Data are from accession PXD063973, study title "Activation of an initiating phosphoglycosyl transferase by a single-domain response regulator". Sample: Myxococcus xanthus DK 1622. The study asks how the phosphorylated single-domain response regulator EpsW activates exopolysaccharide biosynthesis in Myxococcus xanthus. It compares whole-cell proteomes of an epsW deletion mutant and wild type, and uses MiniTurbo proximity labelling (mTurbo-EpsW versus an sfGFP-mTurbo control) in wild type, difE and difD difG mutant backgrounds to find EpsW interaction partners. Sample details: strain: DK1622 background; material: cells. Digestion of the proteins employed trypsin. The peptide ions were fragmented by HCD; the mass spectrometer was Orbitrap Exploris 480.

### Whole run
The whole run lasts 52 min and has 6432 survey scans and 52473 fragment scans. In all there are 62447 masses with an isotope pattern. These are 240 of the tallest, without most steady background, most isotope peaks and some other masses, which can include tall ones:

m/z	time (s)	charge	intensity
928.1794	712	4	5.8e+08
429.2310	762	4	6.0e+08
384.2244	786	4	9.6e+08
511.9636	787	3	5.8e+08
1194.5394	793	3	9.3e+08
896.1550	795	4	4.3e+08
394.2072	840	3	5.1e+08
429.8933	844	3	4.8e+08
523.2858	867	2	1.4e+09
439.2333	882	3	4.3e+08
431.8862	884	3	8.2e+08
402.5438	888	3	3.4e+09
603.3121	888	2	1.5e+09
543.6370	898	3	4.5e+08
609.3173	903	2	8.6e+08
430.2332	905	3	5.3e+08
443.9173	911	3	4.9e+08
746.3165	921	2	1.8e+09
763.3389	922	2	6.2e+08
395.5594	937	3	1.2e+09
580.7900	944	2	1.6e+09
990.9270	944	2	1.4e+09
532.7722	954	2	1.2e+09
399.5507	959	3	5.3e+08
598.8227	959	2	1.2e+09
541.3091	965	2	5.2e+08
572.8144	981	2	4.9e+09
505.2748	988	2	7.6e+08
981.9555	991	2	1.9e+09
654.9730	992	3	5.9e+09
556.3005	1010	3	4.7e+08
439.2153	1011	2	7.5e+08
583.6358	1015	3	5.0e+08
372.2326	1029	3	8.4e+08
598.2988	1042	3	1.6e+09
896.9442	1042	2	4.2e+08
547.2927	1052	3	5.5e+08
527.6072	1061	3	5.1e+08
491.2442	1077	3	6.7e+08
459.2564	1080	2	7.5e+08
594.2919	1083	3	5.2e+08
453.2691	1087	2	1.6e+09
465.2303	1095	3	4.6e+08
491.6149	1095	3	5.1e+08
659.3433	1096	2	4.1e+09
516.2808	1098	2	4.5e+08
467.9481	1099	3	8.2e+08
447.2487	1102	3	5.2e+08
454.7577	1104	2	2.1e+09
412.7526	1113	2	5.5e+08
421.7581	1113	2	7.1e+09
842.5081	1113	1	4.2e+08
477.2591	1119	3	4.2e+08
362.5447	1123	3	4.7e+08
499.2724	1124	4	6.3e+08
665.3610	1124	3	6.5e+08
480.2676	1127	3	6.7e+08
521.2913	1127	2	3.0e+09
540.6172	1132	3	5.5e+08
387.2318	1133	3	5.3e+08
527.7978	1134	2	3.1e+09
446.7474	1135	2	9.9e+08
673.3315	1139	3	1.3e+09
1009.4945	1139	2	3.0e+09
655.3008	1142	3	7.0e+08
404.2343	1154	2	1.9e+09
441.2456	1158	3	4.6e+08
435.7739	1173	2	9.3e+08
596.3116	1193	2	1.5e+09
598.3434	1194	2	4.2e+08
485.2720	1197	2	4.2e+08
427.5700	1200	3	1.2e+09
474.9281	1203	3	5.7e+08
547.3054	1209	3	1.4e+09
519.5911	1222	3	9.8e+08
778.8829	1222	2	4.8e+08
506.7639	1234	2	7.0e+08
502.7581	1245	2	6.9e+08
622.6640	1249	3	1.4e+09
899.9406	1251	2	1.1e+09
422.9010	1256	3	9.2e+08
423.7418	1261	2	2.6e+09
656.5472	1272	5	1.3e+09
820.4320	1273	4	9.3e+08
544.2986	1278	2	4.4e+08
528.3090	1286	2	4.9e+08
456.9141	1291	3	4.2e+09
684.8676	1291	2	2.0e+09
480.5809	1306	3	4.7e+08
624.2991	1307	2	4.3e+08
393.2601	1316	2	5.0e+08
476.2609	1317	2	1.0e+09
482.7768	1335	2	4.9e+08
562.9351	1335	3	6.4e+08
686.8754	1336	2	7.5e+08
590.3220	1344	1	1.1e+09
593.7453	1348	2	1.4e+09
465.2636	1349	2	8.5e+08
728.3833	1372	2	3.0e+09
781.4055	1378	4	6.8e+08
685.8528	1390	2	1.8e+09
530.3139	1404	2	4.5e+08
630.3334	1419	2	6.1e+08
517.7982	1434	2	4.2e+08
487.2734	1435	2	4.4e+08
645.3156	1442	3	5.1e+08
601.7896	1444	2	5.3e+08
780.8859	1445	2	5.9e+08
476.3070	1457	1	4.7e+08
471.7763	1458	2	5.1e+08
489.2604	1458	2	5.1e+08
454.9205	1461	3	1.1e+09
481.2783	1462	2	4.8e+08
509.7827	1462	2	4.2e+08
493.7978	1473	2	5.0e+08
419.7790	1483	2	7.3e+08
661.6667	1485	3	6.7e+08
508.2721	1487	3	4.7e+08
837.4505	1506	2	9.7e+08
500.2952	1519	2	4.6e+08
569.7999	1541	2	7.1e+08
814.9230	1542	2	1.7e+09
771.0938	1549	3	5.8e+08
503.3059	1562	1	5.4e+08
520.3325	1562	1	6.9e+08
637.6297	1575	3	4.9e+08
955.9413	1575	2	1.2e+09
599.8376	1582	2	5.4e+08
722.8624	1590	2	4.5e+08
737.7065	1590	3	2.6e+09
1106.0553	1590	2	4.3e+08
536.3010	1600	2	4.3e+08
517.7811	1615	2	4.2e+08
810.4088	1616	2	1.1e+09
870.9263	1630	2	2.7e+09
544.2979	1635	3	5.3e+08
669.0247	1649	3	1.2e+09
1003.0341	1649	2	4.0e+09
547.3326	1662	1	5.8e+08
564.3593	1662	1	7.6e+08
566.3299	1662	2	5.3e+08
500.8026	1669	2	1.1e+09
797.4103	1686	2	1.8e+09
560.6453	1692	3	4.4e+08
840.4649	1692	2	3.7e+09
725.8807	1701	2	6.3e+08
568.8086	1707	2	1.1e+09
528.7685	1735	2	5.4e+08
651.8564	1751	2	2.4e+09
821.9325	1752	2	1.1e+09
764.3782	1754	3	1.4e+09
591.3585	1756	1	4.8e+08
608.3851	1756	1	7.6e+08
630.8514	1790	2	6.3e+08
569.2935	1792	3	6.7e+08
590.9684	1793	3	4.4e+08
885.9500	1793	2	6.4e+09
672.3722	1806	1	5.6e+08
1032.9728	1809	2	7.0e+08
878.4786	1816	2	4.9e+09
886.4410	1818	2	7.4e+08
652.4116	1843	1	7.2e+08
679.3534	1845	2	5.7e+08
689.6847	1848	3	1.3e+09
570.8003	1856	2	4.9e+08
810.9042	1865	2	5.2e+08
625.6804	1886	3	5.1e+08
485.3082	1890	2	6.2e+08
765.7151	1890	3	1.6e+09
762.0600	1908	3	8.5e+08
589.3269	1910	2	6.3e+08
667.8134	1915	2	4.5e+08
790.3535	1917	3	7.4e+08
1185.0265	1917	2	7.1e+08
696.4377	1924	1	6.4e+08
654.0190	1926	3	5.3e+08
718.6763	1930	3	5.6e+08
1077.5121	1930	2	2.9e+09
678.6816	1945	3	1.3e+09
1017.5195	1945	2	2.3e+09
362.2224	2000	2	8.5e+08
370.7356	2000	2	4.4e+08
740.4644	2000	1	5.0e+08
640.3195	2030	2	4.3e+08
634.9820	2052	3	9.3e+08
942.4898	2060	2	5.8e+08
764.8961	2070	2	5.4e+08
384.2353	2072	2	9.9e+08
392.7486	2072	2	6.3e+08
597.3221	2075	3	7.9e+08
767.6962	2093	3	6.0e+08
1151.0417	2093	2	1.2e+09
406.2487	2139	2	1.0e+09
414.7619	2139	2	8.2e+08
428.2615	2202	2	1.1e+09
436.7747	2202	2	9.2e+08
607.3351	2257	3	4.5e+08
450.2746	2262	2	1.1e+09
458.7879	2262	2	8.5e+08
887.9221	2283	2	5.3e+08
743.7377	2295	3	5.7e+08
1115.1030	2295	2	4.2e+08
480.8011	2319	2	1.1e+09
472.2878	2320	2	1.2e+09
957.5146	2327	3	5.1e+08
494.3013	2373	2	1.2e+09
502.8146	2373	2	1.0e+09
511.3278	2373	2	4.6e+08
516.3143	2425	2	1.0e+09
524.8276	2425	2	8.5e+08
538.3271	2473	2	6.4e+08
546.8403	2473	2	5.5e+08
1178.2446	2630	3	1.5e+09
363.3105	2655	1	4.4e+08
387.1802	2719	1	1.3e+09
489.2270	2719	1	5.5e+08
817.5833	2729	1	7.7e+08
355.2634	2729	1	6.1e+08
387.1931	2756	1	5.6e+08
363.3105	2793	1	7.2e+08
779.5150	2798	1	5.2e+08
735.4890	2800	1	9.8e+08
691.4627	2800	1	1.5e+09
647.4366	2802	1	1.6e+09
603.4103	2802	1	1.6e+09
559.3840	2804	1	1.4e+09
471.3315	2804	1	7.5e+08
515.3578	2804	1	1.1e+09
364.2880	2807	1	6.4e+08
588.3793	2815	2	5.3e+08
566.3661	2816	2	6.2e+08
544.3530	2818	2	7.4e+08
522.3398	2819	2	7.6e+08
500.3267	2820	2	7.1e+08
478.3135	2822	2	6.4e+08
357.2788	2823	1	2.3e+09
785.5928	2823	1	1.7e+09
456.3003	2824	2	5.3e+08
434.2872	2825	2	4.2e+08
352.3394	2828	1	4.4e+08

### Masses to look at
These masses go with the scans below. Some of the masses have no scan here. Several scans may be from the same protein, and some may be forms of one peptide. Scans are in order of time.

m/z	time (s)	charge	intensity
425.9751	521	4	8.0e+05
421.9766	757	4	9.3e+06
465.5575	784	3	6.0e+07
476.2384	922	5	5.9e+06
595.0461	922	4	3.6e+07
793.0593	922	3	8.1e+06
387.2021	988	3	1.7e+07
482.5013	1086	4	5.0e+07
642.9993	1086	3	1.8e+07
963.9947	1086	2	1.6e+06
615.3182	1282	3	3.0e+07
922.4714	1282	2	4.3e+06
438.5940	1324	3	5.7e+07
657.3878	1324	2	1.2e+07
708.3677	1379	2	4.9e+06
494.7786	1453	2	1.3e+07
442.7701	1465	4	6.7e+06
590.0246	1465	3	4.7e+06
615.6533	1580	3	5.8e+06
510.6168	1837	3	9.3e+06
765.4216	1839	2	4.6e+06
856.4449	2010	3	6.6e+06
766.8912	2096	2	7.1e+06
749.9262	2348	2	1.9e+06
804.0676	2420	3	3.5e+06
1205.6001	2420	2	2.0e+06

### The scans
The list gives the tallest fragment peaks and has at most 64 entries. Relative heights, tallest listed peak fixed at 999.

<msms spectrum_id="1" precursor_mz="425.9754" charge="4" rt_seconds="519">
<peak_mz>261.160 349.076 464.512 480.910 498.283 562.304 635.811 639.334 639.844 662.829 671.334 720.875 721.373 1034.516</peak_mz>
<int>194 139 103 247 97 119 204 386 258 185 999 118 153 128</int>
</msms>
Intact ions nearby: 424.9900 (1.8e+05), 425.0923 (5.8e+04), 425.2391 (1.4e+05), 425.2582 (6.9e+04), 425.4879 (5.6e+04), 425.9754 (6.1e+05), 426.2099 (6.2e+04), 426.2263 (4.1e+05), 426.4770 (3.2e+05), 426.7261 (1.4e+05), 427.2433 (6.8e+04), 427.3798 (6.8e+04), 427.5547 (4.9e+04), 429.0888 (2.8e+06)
Putative peptide: IFVAM[Oxidation]EHANKDGKPK (confidence 0.90)
Source protein: 3-oxoacid CoA-transferase family, subunit B (MXAN_3789, Q1D5V2)
Peak identities: 261.160 [b2]; 480.910 [y13 3+]; 562.304 [y10 2+]; 635.811 [y11 2+]; 639.334 [y12-CH4SO 2+]; 662.829 [y12-NH3 2+]; 671.334 [y12 2+]; 720.875 [y13 2+]; 721.373 [y13 2+ isotope]

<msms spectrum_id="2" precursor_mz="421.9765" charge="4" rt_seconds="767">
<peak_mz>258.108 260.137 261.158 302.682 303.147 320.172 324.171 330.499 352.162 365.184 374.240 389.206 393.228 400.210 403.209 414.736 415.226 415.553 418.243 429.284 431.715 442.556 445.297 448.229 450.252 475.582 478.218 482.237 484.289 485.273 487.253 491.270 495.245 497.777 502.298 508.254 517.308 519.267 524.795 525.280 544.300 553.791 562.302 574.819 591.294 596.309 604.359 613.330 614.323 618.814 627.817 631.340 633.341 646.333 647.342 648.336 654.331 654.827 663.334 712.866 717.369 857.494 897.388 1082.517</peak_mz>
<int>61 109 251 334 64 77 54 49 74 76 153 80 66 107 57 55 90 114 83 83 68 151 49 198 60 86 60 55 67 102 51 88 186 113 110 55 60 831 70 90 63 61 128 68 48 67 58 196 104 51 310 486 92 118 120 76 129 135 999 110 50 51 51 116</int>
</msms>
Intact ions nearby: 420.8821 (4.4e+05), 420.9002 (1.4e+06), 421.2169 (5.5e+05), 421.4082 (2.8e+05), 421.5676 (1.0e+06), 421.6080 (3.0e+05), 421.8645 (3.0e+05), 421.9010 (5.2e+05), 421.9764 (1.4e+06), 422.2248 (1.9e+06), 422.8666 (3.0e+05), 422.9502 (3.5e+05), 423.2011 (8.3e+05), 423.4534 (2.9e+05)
Against scan 1, this peptide measures about 16.00 Da lighter. Shared peaks include scan 1's b2. Moved by the same mass, divided by the ion's charge: that scan's y11 2+ to 627.817, y12 2+ to 663.334, y13 2+ to 712.866, y13 3+ to 475.582.
Putative peptide: IFVAMEHANKDGKPK (confidence 0.99)
Source protein: 3-oxoacid CoA-transferase family, subunit B (MXAN_3789, Q1D5V2)
Peak identities: 261.158 [b2]; 429.284 [y4]; 442.556 [y12 3+]; 475.582 [y13 3+]; 497.777 [y9 2+]; 544.300 [y5]; 553.791 [y10-NH3 2+]; 562.302 [b5]; 618.814 [y11-H2O 2+]; 627.817 [y11 2+]; 654.331 [y12-H2O 2+]; 654.827 [y12-NH3 2+]; 663.334 [y12 2+]; 712.866 [y13 2+]; 857.494 [y8]
Likely interfering peptide: YRQAIEQLNK/3 at m/z 421.57, with 320.172 [b2]; 374.240 [y3]; 448.229 [b3]; 502.298 [y4]; 519.267 [b4]; 631.340 [y5]

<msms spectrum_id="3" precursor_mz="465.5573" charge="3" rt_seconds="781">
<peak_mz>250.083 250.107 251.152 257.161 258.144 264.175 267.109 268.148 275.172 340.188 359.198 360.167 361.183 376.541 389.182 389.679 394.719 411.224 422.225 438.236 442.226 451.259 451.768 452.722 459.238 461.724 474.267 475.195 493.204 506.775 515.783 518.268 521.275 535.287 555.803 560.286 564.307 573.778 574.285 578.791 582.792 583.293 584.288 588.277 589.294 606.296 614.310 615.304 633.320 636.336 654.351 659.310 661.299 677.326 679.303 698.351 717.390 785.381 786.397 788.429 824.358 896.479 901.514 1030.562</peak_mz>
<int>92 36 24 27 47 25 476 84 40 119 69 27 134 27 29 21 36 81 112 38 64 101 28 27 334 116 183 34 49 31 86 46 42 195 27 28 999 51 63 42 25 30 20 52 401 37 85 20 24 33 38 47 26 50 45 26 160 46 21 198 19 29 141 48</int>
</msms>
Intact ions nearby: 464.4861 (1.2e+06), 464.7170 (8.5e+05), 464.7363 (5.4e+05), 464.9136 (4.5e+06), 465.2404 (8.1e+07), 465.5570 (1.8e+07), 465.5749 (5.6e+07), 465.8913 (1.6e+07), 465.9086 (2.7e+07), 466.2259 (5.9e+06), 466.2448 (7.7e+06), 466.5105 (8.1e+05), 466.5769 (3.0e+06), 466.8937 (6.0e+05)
Putative peptide: ETEIHSYPYQK (confidence 0.99)
Source protein: Nucleoside diphosphate kinase (ndk, Q1D6I7)
Peak identities: 257.161 [y2-H2O]; 258.144 [y2-NH3]; 268.148 [y4 2+]; 275.172 [y2]; 438.236 [y3]; 452.722 [y7-H2O 2+]; 461.724 [y7 2+]; 518.268 [y8 2+]; 535.287 [y4]; 573.778 [y9-H2O 2+]; 574.285 [y9-NH3 2+]; 582.792 [y9 2+]; 583.293 [y9 2+ isotope]; 633.320 [y10 2+]; 679.303 [b6-H2O]; 698.351 [y5]; 785.381 [y6]
Likely interfering peptide: EHPEIAKDIEGR/3 at m/z 465.24, with 267.109 [b2]; 361.183 [y3]; 474.267 [y4]; 493.204 [b4]; 589.294 [y5]; 677.326 [b6]; 717.390 [y6]; 788.429 [y7]; 901.514 [y8]; 1030.562 [y9]

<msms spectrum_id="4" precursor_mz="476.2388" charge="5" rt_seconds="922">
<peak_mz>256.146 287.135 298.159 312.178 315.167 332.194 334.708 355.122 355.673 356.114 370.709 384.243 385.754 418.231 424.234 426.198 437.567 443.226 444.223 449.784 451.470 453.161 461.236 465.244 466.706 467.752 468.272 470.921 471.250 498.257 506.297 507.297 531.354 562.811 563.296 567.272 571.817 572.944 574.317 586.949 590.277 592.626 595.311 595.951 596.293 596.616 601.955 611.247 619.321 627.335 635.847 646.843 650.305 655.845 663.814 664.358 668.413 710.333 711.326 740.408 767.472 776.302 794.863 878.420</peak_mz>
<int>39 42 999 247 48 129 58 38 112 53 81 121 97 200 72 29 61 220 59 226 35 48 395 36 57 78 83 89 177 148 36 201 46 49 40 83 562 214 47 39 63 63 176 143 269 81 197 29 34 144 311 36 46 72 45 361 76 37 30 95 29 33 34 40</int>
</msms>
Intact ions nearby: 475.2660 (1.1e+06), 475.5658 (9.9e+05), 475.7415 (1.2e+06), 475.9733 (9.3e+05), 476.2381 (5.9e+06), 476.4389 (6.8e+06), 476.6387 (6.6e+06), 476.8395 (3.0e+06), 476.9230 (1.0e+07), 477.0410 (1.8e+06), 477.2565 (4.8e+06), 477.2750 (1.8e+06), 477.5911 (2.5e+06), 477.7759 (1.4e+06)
Putative peptide: KDFATSIDKNTVHGSDSLENAK (confidence 0.90)
Source protein: Nucleoside diphosphate kinase (ndk, Q1D6I7)
Peak identities: 315.167 [y3-NH3]; 332.194 [y3]; 443.226 [y4-H2O]; 444.223 [b4-H2O]; 461.236 [y4]; 572.944 [b16 3+]; 574.317 [y5]; 601.955 [b17 3+]; 650.305 [b6]; 878.420 [b8]

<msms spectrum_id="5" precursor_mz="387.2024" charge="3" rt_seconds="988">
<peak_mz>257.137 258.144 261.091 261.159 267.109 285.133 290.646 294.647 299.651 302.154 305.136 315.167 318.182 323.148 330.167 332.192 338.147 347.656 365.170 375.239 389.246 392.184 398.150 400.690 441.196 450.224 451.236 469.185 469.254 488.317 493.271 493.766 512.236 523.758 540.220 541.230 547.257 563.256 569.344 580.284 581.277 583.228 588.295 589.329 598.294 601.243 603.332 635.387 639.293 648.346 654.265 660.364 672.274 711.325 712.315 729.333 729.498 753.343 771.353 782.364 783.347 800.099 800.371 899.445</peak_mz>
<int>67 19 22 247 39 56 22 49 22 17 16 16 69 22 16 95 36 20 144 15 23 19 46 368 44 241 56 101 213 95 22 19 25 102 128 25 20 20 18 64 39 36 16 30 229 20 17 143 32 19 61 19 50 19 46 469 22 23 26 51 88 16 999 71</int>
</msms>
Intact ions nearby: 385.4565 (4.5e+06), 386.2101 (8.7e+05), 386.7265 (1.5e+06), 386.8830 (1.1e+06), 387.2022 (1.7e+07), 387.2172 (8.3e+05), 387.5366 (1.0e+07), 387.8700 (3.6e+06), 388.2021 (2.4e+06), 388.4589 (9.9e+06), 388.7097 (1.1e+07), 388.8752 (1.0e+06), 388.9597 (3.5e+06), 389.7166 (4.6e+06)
Against scan 2, the neutral mass is about 525.29 Da lighter. Shared peaks include scan 2's b2. Moved by the same mass, divided by the ion's charge: scan 2's y11 2+ to 365.170 (y6 2+ here), y12 2+ to 400.690 (y7 2+ here).
Putative peptide: IFVAMEHANK (confidence 0.99)
Source protein: 3-oxoacid CoA-transferase family, subunit B (MXAN_3789, Q1D5V2)
Peak identities: 261.091 [int. ME]; 261.159 [b2]; 267.109 [int. EH]; 290.646 [y5-H2O 2+]; 299.651 [y5 2+]; 302.154 [int. VAM]; 315.167 [y3-NH3]; 318.182 [int. FVA]; 323.148 [int. HAN]; 332.192 [y3]; 338.147 [int. EHA]; 365.170 [y6 2+]; 398.150 [int. MEH]; 400.690 [y7 2+]; 450.224 [b8 2+]; 469.185 [int. AMEH]; 469.254 [y4]; 523.758 [y9 2+]; 580.284 [y5-H2O]; 598.294 [y5]; 711.325 [y6-H2O]; 712.315 [y6-NH3]; 729.333 [y6]; 782.364 [y7-H2O]; 783.347 [y7-NH3]; 800.371 [y7]; 899.445 [b8]

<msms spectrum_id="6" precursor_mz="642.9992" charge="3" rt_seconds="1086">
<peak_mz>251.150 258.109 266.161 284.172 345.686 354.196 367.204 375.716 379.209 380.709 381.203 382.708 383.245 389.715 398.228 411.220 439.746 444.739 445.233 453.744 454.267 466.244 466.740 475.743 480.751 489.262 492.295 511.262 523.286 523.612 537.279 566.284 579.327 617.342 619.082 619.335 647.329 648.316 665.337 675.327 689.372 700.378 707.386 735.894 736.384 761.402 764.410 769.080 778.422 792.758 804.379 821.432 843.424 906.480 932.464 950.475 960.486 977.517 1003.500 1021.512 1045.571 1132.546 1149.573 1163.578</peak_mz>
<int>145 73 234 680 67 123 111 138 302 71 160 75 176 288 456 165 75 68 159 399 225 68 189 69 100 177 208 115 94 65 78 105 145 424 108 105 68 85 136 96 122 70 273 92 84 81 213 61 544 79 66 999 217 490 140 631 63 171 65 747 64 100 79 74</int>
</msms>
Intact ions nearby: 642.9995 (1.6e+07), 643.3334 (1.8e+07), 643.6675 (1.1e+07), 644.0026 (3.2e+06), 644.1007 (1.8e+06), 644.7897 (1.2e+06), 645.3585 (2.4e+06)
Putative peptide: LQHLSQAQAEGFYAVHK (confidence 0.99)
Source protein: Nucleoside diphosphate kinase (ndk, Q1D6I7)
Peak identities: 251.150 [int. HL]; 258.109 [int. AEG]; 266.161 [y2-H2O]; 284.172 [y2]; 345.686 [b6-NH3 2+]; 354.196 [b6 2+]; 379.209 [b3]; 380.709 [b7-H2O 2+]; 381.203 [b7-NH3 2+]; 382.708 [y6 2+]; 383.245 [y3]; 389.715 [b7 2+]; 411.220 [y7 2+]; 444.739 [b8-H2O 2+]; 445.233 [b8-NH3 2+]; 453.744 [b8 2+]; 466.244 [int. QHLS]; 466.740 [y8-H2O 2+]; 475.743 [y8 2+]; 480.751 [b9-NH3 2+]; 489.262 [b9 2+]; 492.295 [b4]; 511.262 [y9 2+]; 566.284 [y10-H2O 2+]; 579.327 [b5]; 617.342 [y5]; 689.372 [b6-H2O]; 707.386 [b6]; 761.402 [b7-NH3]; 764.410 [y6]; 778.422 [b7]; 821.432 [y7]; 843.424 [y15 2+]; 906.480 [b8]; 932.464 [y8-H2O]; 950.475 [y8]; 960.486 [b9-NH3]; 977.517 [b9]; 1003.500 [y9-H2O]; 1021.512 [y9]; 1132.546 [y10-NH3]; 1149.573 [y10]; 1163.578 [b11]

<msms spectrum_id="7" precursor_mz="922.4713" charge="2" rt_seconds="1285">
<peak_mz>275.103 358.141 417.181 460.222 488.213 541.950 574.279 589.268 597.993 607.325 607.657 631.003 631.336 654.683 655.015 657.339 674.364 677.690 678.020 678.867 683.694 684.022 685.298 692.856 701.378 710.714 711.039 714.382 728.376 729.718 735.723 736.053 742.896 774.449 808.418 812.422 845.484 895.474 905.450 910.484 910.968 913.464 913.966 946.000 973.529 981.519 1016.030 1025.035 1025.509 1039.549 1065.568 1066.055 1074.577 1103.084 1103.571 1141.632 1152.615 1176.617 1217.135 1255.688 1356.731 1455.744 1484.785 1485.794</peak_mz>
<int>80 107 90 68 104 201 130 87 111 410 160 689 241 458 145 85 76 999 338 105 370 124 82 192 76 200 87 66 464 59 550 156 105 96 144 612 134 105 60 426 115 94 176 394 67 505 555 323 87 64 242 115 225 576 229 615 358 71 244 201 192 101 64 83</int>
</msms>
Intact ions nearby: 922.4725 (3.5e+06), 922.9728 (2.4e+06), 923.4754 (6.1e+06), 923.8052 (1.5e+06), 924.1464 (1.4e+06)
Putative peptide: DIMGATNPAQAAEGTIRK (confidence 0.99)
Source protein: Nucleoside diphosphate kinase (ndk, Q1D6I7)
Peak identities: 417.181 [b4]; 460.222 [a5]; 488.213 [b5]; 589.268 [b6]; 678.867 [y13 2+]; 685.298 [b7-H2O]; 714.382 [y14 2+]; 742.896 [y15 2+]; 774.449 [y7]; 808.418 [y16 2+]; 845.484 [y8]; 913.464 [precursor-H2O 2+]; 913.966 [precursor-NH3 2+]; 1141.632 [y11]; 1255.688 [y12]; 1356.731 [y13]; 1484.785 [y15]; 1485.794 [y15 isotope]

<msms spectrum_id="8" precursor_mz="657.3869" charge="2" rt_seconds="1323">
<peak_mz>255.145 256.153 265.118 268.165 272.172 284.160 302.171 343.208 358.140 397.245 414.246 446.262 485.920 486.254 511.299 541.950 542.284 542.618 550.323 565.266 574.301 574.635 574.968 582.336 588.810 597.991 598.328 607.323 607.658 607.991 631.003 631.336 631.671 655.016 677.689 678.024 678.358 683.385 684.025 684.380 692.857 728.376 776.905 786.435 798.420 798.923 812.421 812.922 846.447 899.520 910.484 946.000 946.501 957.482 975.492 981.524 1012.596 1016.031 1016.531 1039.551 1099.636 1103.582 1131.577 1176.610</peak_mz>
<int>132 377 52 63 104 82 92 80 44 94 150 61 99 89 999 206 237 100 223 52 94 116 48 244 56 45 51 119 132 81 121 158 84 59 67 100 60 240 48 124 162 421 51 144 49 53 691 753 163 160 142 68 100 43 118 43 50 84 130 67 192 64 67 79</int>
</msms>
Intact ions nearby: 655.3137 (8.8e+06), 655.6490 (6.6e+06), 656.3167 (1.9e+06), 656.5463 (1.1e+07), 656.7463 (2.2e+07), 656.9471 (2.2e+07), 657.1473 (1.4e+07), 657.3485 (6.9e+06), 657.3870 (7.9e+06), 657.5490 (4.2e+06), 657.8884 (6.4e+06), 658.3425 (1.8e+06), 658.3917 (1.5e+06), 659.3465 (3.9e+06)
Putative peptide: TLSIIKPDGLEK (confidence 0.90)
Source protein: Nucleoside diphosphate kinase (ndk, Q1D6I7)
Peak identities: 284.160 [b3-H2O]; 302.171 [b3]; 397.245 [b4-H2O]; 446.262 [y4]; 511.299 [b10-NH3 2+]; 550.323 [y10 2+]; 786.435 [y7]; 899.520 [y8]; 1012.596 [y9]; 1099.636 [y10]
Likely interfering peptide: RGQGPETTIVHHAAPAPVAASVGVEYTAPAAPR/5 at m/z 656.55, with 272.172 [y2]; 343.208 [y3]; 414.246 [y4]; 582.336 [y6]; 683.385 [y7]; 846.447 [y8]; 975.492 [y9]; 1039.551 [b10]; 1131.577 [y11]; 1176.610 [b11]

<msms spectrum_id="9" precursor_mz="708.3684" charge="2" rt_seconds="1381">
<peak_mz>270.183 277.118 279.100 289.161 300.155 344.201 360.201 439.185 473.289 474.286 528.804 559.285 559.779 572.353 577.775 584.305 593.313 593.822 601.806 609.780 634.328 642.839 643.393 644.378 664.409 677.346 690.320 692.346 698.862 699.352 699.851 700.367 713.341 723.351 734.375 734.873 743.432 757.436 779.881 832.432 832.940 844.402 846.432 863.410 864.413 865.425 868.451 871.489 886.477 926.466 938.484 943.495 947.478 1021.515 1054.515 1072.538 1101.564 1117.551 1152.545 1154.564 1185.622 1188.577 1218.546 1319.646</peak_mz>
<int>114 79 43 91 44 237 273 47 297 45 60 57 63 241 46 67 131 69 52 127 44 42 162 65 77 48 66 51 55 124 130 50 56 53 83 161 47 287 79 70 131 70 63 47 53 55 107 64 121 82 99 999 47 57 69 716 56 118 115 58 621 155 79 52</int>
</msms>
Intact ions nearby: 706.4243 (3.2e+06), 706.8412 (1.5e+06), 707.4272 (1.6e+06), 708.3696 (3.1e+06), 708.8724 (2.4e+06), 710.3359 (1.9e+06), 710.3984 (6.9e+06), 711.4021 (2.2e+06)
Putative peptide: MVLEGENAVLANR (confidence 0.99)
Source protein: Nucleoside diphosphate kinase (ndk, Q1D6I7)
Peak identities: 289.161 [y2]; 300.155 [int. LEG]; 344.201 [b3]; 360.201 [y3]; 473.289 [y4]; 572.353 [y5]; 584.305 [y11-H2O 2+]; 593.313 [y11 2+]; 634.328 [y12-NH3 2+]; 642.839 [y12 2+]; 643.393 [y6]; 699.352 [precursor-H2O 2+]; 699.851 [precursor-NH3 2+]; 757.436 [y7]; 844.402 [b8]; 868.451 [y8-H2O]; 886.477 [y8]; 926.466 [y9-NH3]; 943.495 [y9]; 1054.515 [y10-H2O]; 1072.538 [y10]; 1185.622 [y11]

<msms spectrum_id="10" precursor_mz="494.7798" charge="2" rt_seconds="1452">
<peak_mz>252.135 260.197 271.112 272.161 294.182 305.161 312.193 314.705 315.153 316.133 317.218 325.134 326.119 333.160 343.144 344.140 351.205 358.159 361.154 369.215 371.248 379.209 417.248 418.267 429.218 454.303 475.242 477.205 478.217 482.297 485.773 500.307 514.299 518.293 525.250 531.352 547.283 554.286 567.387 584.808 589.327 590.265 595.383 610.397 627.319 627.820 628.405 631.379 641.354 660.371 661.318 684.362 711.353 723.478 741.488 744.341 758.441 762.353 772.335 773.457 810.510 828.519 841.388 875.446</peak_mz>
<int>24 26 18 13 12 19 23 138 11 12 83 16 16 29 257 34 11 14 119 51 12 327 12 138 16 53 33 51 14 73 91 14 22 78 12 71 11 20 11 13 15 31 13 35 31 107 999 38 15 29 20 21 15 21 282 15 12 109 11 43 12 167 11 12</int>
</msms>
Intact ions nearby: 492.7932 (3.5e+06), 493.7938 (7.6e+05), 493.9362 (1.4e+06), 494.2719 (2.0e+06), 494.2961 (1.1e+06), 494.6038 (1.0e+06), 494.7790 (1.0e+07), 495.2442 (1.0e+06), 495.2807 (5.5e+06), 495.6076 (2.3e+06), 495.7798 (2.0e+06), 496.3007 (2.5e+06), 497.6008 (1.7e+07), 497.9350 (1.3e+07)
Putative peptide: C[Carbamidomethyl]SLPLTGLK (confidence 0.99)
Source protein: 3-oxoacid CoA-transferase family, subunit B (MXAN_3789, Q1D5V2)
Peak identities: 260.197 [y2]; 272.161 [int. LTG]; 294.182 [int. PLT-H2O]; 312.193 [int. PLT]; 314.705 [y6 2+]; 317.218 [y3]; 333.160 [a3]; 343.144 [b3-H2O]; 361.154 [b3]; 369.215 [int. PLTG]; 371.248 [y7 2+]; 418.267 [y4]; 482.297 [int. PLTGL]; 485.773 [precursor-H2O 2+]; 531.352 [y5]; 610.397 [y6-H2O]; 628.405 [y6]; 711.353 [b7-H2O]; 723.478 [y7-H2O]; 741.488 [y7]; 810.510 [y8-H2O]; 828.519 [y8]
Likely interfering peptide: EDLLTLER/2 at m/z 494.77, with 358.159 [b3]; 417.248 [y3]; 518.293 [y4]; 631.379 [y5]

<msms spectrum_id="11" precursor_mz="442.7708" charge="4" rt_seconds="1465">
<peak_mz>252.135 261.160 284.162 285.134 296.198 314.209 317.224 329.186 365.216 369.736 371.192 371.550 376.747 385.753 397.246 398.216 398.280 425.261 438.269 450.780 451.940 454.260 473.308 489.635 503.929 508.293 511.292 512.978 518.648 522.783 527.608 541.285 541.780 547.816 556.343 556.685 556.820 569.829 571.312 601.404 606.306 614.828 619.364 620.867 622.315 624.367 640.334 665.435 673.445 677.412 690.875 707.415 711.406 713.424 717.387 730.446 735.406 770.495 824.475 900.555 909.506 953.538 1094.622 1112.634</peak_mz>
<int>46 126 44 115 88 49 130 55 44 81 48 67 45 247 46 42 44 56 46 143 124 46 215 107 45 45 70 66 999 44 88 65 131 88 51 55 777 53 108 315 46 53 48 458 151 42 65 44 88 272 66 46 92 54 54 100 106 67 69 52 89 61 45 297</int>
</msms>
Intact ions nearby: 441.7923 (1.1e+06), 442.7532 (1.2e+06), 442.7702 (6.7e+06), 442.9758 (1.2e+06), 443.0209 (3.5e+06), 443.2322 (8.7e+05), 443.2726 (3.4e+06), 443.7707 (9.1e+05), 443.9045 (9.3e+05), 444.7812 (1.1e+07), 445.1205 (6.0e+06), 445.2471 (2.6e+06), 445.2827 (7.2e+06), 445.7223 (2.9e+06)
Putative peptide: TLSIIKPDGLEKGVIGK (confidence 0.99)
Source protein: Nucleoside diphosphate kinase (ndk, Q1D6I7)
Peak identities: 284.162 [b3-H2O]; 296.198 [int. LSI-H2O]; 314.209 [int. LSI]; 371.550 [y11 3+]; 397.246 [b4-H2O]; 438.269 [precursor-H2O 4+]; 450.780 [y9 2+]; 451.940 [y13 3+]; 473.308 [y5]; 489.635 [y14 3+]; 508.293 [y10 2+]; 518.648 [y15 3+]; 547.816 [y11-H2O 2+]; 556.343 [y16 3+]; 556.820 [y11 2+]; 601.404 [y6]; 620.867 [y12 2+]; 640.334 [int. PDGLEK]; 677.412 [y13 2+]; 713.424 [y7-NH3]; 730.446 [y7]; 900.555 [y9]; 1094.622 [y11-H2O]; 1112.634 [y11]

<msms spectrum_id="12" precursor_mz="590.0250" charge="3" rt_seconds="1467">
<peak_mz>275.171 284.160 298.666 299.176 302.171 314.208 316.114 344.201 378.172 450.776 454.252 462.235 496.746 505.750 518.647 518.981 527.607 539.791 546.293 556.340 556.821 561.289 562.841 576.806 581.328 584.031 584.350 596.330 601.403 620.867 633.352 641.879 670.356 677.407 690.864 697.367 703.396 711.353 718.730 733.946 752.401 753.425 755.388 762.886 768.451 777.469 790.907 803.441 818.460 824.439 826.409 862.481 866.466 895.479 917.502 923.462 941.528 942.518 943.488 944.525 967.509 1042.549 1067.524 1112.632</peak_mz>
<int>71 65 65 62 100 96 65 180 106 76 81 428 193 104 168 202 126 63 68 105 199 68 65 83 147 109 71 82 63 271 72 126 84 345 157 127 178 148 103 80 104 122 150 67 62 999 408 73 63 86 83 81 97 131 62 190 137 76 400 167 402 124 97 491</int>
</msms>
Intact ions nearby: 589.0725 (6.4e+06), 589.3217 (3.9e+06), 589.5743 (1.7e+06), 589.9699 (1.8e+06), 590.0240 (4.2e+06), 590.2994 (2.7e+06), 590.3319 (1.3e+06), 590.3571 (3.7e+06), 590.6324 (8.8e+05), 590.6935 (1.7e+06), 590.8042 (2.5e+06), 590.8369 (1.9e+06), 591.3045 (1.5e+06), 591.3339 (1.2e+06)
Same neutral mass as scan 11, in a different charge state and at about the same time. Recurring here: that scan's y6, y9 2+, y11, y11 2+, y12 2+, y13 2+, y15 3+ and y16 3+.
Putative peptide: TLSIIKPDGLEKGVIGK (confidence 0.90)
Source protein: Nucleoside diphosphate kinase (ndk, Q1D6I7)
Peak identities: 284.160 [b3-H2O]; 302.171 [b3]; 314.208 [int. LSI]; 450.776 [y9 2+]; 518.647 [y15 3+]; 518.981 [y15 3+ isotope]; 556.340 [y16 3+]; 556.821 [y11 2+]; 584.350 [precursor-NH3 3+]; 601.403 [y6]; 620.867 [y12 2+]; 677.407 [y13 2+]; 733.946 [y14 2+]; 777.469 [y15 2+]; 1112.632 [y11]
Likely interfering peptide: STAEDIEKALDAAHAAR/3 at m/z 590.30, with 454.252 [y4]; 596.330 [y6]; 711.353 [y7]; 824.439 [y8]; 895.479 [y9]

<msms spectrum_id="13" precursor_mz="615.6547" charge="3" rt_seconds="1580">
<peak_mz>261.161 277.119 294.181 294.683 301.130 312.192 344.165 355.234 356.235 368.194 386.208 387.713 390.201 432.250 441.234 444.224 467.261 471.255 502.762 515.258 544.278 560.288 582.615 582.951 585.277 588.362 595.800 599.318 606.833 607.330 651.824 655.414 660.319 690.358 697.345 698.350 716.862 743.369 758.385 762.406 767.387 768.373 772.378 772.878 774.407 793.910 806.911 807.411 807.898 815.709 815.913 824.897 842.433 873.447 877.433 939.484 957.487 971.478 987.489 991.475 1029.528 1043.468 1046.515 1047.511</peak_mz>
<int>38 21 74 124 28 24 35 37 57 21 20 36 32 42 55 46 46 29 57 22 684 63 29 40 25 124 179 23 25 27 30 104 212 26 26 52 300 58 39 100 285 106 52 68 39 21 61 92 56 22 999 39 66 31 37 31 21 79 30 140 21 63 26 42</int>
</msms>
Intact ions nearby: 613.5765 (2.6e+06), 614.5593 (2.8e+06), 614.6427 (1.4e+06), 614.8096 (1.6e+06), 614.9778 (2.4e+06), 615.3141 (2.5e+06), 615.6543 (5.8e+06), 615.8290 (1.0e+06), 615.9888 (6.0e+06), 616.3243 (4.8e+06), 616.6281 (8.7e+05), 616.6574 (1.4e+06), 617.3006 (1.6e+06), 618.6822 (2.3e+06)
Putative peptide: TLPTLEWTEADGTVRR (confidence 0.99)
Source protein: Maleylacetoacetate isomerase (maiA, Q1CYQ1)
Peak identities: 294.181 [b3-H2O]; 294.683 [y5 2+]; 312.192 [b3]; 387.713 [y7 2+]; 441.234 [int. PTLE]; 502.762 [y9 2+]; 544.278 [y14 3+]; 588.362 [y5]; 595.800 [y10 2+]; 660.319 [y11 2+]; 716.862 [y12 2+]; 758.385 [y13-H2O 2+]; 767.387 [y13 2+]; 806.911 [y14-H2O 2+]; 807.411 [y14-NH3 2+]; 815.913 [y14 2+]; 987.489 [y9-NH3]

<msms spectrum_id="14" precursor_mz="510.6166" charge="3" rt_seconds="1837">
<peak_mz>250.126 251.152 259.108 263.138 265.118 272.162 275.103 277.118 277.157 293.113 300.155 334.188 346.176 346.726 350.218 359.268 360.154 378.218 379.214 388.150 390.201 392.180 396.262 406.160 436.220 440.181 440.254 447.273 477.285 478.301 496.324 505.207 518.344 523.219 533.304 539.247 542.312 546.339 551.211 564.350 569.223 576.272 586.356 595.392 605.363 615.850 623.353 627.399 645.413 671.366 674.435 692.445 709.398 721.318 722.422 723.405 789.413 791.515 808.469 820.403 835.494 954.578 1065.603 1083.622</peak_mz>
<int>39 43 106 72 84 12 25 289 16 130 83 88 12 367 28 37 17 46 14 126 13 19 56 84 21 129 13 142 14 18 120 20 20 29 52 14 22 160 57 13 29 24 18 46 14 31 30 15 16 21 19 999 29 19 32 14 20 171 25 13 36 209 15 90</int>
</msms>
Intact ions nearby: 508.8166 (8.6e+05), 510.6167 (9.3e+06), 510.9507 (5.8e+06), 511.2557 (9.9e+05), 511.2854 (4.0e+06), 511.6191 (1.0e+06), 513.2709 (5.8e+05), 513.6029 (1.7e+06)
Putative peptide: GLEFEYVPVHLVK (confidence 0.99)
Source protein: Maleylacetoacetate isomerase (maiA, Q1CYQ1)
Peak identities: 251.152 [int. HL]; 259.108 [int. EF-H2O]; 263.138 [int. YV]; 265.118 [int. EY-CO]; 272.162 [a3]; 275.103 [int. EY-H2O]; 277.118 [int. EF]; 293.113 [int. EY]; 300.155 [b3]; 334.188 [int. PVH]; 346.726 [y6 2+]; 350.218 [int. VHL]; 359.268 [y3]; 388.150 [int. EFE-H2O]; 390.201 [int. LEF]; 392.180 [int. EYV]; 396.262 [y7 2+]; 406.160 [int. EFE]; 440.181 [int. FEY]; 447.273 [int. PVHL]; 496.324 [y4]; 533.304 [y9-H2O 2+]; 539.247 [int. FEYV]; 542.312 [y9 2+]; 546.339 [int. PVHLV]; 569.223 [int. EFEY]; 576.272 [b5]; 595.392 [y5]; 615.850 [y10 2+]; 671.366 [y11-H2O 2+]; 692.445 [y6]; 721.318 [b6-H2O]; 791.515 [y7]; 954.578 [y8]; 1065.603 [y9-H2O]; 1083.622 [y9]

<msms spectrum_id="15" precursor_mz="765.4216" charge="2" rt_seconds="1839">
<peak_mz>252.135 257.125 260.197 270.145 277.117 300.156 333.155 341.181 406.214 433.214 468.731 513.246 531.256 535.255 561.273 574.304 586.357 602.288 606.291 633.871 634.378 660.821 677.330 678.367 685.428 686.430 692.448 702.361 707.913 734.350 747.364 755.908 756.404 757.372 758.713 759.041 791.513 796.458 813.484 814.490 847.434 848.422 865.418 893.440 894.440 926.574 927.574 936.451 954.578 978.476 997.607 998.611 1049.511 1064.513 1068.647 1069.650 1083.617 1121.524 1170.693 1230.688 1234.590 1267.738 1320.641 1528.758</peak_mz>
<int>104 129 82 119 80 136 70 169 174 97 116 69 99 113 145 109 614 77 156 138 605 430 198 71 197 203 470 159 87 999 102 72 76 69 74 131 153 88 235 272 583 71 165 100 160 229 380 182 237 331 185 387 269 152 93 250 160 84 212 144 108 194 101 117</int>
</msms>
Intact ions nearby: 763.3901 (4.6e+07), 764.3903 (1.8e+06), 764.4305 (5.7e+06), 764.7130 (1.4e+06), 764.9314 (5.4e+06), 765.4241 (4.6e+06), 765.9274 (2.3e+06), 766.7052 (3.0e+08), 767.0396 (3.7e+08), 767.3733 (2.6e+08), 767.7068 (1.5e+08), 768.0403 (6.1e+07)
Same neutral mass as scan 14, at another charge and at about the same time. The peaks in common include scan 14's b3, y6, y7, y8 and y9.
Putative peptide: GLEFEYVPVHLVK (confidence 0.90)
Source protein: Maleylacetoacetate isomerase (maiA, Q1CYQ1)
Peak identities: 300.156 [b3]; 692.448 [y6]; 791.513 [y7]; 954.578 [y8]; 1083.617 [y9]; 1230.688 [y10]

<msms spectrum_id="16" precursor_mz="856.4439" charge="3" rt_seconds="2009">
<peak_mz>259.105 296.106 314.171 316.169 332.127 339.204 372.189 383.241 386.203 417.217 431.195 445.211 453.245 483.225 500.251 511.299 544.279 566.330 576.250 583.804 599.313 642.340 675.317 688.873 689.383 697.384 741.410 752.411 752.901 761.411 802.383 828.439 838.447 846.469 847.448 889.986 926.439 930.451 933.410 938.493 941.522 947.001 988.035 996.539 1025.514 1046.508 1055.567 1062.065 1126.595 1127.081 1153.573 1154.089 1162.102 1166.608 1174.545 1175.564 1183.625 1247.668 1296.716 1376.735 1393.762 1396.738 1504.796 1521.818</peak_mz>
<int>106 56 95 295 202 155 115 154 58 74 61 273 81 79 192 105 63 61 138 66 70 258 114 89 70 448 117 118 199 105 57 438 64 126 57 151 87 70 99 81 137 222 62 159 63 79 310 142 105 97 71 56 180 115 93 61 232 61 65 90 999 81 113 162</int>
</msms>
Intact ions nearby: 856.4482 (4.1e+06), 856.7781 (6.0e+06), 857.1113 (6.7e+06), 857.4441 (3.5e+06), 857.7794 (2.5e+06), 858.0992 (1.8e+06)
Putative peptide: MLAEMVNSGIQPLQNLSVMQHVK (confidence 0.99)
Source protein: Maleylacetoacetate isomerase (maiA, Q1CYQ1)
Peak identities: 259.105 [int. NSG]; 314.171 [int. LAE]; 316.169 [b3]; 332.127 [int. AEM]; 339.204 [int. IQP]; 372.189 [int. NSGI]; 383.241 [y3]; 386.203 [int. SGIQ]; 417.217 [a4]; 431.195 [int. AEMV]; 445.211 [b4]; 453.245 [int. PLQN]; 511.299 [y4]; 566.330 [int. PLQNL]; 576.250 [b5]; 583.804 [y10-NH3 2+]; 642.340 [y5]; 675.317 [b6]; 688.873 [y12-NH3 2+]; 697.384 [y12 2+]; 741.410 [y6]; 752.411 [y13-H2O 2+]; 752.901 [y13-NH3 2+]; 761.411 [y13 2+]; 828.439 [y7]; 846.469 [y15 2+]; 889.986 [y16 2+]; 933.410 [b9]; 938.493 [y17-NH3 2+]; 941.522 [y8]; 947.001 [y17 2+]; 988.035 [y18-NH3 2+]; 996.539 [y18 2+]; 1046.508 [b10]; 1055.567 [y9]; 1062.065 [y19 2+]; 1126.595 [y20 2+]; 1153.573 [y21-NH3 2+]; 1162.102 [y21 2+]; 1166.608 [y10-NH3]; 1174.545 [b11]; 1183.625 [y10]; 1296.716 [y11]; 1376.735 [y12-NH3]; 1393.762 [y12]; 1504.796 [y13-NH3]; 1521.818 [y13]

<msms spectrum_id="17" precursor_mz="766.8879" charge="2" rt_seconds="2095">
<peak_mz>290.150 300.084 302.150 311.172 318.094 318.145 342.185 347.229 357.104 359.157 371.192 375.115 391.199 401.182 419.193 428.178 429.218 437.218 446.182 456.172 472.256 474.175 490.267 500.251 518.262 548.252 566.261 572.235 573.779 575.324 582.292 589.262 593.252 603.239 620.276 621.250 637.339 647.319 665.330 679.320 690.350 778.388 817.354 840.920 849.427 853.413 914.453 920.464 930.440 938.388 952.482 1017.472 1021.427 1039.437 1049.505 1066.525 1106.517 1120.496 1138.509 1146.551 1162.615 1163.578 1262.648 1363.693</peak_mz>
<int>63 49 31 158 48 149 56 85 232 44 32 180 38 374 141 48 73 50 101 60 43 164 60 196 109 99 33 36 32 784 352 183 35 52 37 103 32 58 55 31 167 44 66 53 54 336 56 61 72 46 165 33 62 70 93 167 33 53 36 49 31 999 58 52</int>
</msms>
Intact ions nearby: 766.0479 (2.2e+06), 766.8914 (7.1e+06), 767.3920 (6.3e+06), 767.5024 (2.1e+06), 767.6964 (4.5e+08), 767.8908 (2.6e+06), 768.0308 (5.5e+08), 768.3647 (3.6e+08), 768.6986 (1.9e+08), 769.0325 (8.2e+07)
Putative peptide: GLEALEAAVQSTMGR (confidence 0.90)
Source protein: Maleylacetoacetate isomerase (maiA, Q1CYQ1)
Peak identities: 371.192 [b4]; 679.320 [y6]; 778.388 [y7]; 849.427 [y8]; 920.464 [y9]; 1049.505 [y10]
Likely interfering peptide: DDSGVFPGYTVPNVYDPMISK/3 at m/z 767.70, with 318.094 [b3]; 347.229 [y3]; 375.115 [b4]; 575.324 [y5]; 621.250 [b6]; 690.350 [y6]; 853.413 [y7]; 938.388 [b9]; 952.482 [y8]; 1039.437 [b10]; 1066.525 [y9]; 1138.509 [b11]; 1163.578 [y10]; 1262.648 [y11]; 1363.693 [y12]

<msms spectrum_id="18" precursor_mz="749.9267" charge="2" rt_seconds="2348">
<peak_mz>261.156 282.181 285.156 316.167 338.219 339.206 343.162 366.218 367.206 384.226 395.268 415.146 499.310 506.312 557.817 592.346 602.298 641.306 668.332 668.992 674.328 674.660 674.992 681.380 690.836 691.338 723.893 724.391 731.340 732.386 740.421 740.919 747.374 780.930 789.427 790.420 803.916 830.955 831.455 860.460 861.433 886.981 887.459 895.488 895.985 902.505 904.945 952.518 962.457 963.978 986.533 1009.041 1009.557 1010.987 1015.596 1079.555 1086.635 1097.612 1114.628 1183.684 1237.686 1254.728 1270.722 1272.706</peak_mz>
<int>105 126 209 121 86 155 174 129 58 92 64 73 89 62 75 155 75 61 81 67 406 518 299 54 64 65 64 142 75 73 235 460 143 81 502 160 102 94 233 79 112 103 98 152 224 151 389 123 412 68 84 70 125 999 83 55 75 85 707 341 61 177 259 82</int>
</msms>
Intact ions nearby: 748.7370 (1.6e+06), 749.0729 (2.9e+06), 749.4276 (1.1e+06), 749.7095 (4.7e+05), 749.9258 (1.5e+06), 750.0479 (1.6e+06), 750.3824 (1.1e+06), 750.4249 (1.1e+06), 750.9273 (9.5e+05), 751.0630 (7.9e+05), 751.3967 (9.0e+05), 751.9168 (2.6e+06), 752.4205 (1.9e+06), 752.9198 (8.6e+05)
Putative peptide: FPAPALLPADAFLR (confidence 0.99)
Source protein: Maleylacetoacetate isomerase (maiA, Q1CYQ1)
Peak identities: 316.167 [b3]; 506.312 [y4]; 592.346 [y11 2+]; 740.919 [precursor-H2O 2+]; 789.427 [y7]; 902.505 [y8]; 1015.596 [y9]; 1086.635 [y10]; 1183.684 [y11]; 1237.686 [y12-NH3]; 1254.728 [y12]

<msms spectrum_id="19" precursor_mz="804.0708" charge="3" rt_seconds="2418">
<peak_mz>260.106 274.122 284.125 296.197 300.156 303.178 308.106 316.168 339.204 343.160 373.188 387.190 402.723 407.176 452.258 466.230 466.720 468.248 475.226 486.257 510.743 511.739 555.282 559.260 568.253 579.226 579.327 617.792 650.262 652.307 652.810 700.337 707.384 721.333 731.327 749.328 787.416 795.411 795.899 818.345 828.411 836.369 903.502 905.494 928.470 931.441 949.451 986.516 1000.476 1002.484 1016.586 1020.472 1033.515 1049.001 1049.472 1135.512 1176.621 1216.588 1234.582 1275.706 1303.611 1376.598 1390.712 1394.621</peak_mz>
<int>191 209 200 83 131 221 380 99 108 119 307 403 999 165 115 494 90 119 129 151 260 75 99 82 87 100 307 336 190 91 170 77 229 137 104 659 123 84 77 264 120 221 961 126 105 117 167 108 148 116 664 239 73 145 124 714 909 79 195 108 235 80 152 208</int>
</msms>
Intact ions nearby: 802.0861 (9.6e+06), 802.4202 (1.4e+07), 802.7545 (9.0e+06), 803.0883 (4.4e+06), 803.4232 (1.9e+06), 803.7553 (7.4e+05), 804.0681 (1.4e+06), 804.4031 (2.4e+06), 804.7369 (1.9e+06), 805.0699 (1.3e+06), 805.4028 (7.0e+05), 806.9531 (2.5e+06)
Putative peptide: FC[Carbamidomethyl]VGDAVSLADVC[Carbamidomethyl]LVPQLYGAR (confidence 0.99)
Source protein: Maleylacetoacetate isomerase (maiA, Q1CYQ1)
Peak identities: 260.106 [int. C[Carbamidomethyl]V]; 274.122 [int. C[Carbamidomethyl]L]; 300.156 [int. LAD]; 303.178 [y3]; 308.106 [b2]; 339.204 [int. PQL]; 343.160 [int. VGDA]; 387.190 [int. SLAD]; 402.723 [y7 2+]; 407.176 [b3]; 452.258 [y8 2+]; 579.226 [b5]; 579.327 [y5]; 650.262 [b6]; 707.384 [y6]; 721.333 [a7]; 731.327 [b7-H2O]; 749.328 [b7]; 787.416 [y7-NH3]; 818.345 [b8-H2O]; 836.369 [b8]; 903.502 [y8]; 931.441 [b9-H2O]; 949.451 [b9]; 1002.484 [b10-H2O]; 1016.586 [y9]; 1020.472 [b10]; 1135.512 [b11]; 1176.621 [y10]; 1216.588 [b12-H2O]; 1234.582 [b12]; 1275.706 [y11]; 1376.598 [b13-H2O]; 1390.712 [y12]; 1394.621 [b13]

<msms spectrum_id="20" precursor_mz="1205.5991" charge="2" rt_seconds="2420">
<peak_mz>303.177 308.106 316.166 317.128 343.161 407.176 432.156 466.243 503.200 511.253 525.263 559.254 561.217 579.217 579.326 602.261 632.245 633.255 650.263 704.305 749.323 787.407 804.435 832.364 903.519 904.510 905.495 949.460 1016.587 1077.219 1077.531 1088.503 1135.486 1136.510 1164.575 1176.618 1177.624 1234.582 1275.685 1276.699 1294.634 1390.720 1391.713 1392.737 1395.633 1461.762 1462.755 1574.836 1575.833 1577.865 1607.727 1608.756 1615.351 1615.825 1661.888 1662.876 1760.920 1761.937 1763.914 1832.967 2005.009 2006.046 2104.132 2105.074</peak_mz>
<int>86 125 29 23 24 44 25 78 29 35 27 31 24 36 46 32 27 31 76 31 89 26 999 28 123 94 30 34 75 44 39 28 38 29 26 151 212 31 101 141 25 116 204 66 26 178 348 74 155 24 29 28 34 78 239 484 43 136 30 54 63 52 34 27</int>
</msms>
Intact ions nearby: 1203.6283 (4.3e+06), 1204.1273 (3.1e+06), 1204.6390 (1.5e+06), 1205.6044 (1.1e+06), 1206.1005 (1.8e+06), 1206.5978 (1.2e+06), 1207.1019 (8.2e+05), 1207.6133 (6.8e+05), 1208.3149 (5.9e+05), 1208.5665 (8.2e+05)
Same neutral mass as scan 19, at another charge and at about the same time. The peaks in common include scan 19's b12, y3, y5, y8, y9, y10, y11 and y12.
Putative peptide: FC[Carbamidomethyl]VGDAVSLADVC[Carbamidomethyl]LVPQLYGAR (confidence 0.99)
Source protein: Maleylacetoacetate isomerase (maiA, Q1CYQ1)
Peak identities: 303.177 [y3]; 308.106 [b2]; 317.128 [int. C[Carbamidomethyl]VG]; 343.161 [int. VGDA]; 407.176 [b3]; 432.156 [int. C[Carbamidomethyl]VGD]; 466.243 [y4]; 561.217 [b5-H2O]; 579.217 [b5]; 579.326 [y5]; 632.245 [b6-H2O]; 650.263 [b6]; 749.323 [b7]; 787.407 [y7-NH3]; 804.435 [y7]; 903.519 [y8]; 949.460 [b9]; 1016.587 [y9]; 1135.486 [b11]; 1176.618 [y10]; 1177.624 [y10 isotope]; 1234.582 [b12]; 1275.685 [y11]; 1276.699 [y11 isotope]; 1390.720 [y12]; 1461.762 [y13]; 1574.836 [y14]; 1661.888 [y15]; 1760.920 [y16]

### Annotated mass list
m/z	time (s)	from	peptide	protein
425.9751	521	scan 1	IFVAM[Oxidation]EHANKDGKPK	3-oxoacid CoA-transferase family, subunit B (Q1D5V2)
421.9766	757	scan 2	IFVAMEHANKDGKPK	3-oxoacid CoA-transferase family, subunit B (Q1D5V2)
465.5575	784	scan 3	ETEIHSYPYQK	ndk
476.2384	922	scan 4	KDFATSIDKNTVHGSDSLENAK	ndk
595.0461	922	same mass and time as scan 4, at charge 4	KDFATSIDKNTVHGSDSLENAK	ndk
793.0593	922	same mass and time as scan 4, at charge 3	KDFATSIDKNTVHGSDSLENAK	ndk
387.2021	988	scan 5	IFVAMEHANK	3-oxoacid CoA-transferase family, subunit B (Q1D5V2)
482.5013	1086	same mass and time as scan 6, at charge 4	LQHLSQAQAEGFYAVHK	ndk
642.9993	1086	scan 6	LQHLSQAQAEGFYAVHK	ndk
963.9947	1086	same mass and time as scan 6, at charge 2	LQHLSQAQAEGFYAVHK	ndk
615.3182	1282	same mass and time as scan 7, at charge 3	DIMGATNPAQAAEGTIRK	ndk
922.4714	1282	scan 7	DIMGATNPAQAAEGTIRK	ndk
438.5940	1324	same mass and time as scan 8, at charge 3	TLSIIKPDGLEK	ndk
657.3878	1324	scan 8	TLSIIKPDGLEK	ndk
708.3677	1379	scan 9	MVLEGENAVLANR	ndk
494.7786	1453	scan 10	C[Carbamidomethyl]SLPLTGLK	3-oxoacid CoA-transferase family, subunit B (Q1D5V2)
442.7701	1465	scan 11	TLSIIKPDGLEKGVIGK	ndk
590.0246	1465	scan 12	TLSIIKPDGLEKGVIGK	ndk
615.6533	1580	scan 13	TLPTLEWTEADGTVRR	maiA
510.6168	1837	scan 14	GLEFEYVPVHLVK	maiA
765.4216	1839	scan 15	GLEFEYVPVHLVK	maiA
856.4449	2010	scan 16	MLAEMVNSGIQPLQNLSVMQHVK	maiA
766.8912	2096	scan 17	GLEALEAAVQSTMGR	maiA
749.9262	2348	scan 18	FPAPALLPADAFLR	maiA
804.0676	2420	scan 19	FC[Carbamidomethyl]VGDAVSLADVC[Carbamidomethyl]LVPQLYGAR	maiA
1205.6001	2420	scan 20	FC[Carbamidomethyl]VGDAVSLADVC[Carbamidomethyl]LVPQLYGAR	maiA

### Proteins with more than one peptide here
- Scans 1, 2, 5 and 10: 3 peptides of 3-oxoacid CoA-transferase family, subunit B (MXAN_3789, Q1D5V2). These scans cover residues 139-153 and 158-166 of its 218 residues.
- Scans 3, 4, 6, 7, 8, 9, 11 and 12: 7 peptides of Nucleoside diphosphate kinase (ndk, Q1D6I7). These scans cover residues 6-22, 39-55, 75-126 and 135-145 of its 145 residues.
- Scans 13, 14, 15, 16, 17, 18, 19 and 20: 6 peptides of Maleylacetoacetate isomerase (maiA, Q1CYQ1). These scans cover residues 26-38, 56-71, 86-99, 104-126 and 144-180 of its 219 residues.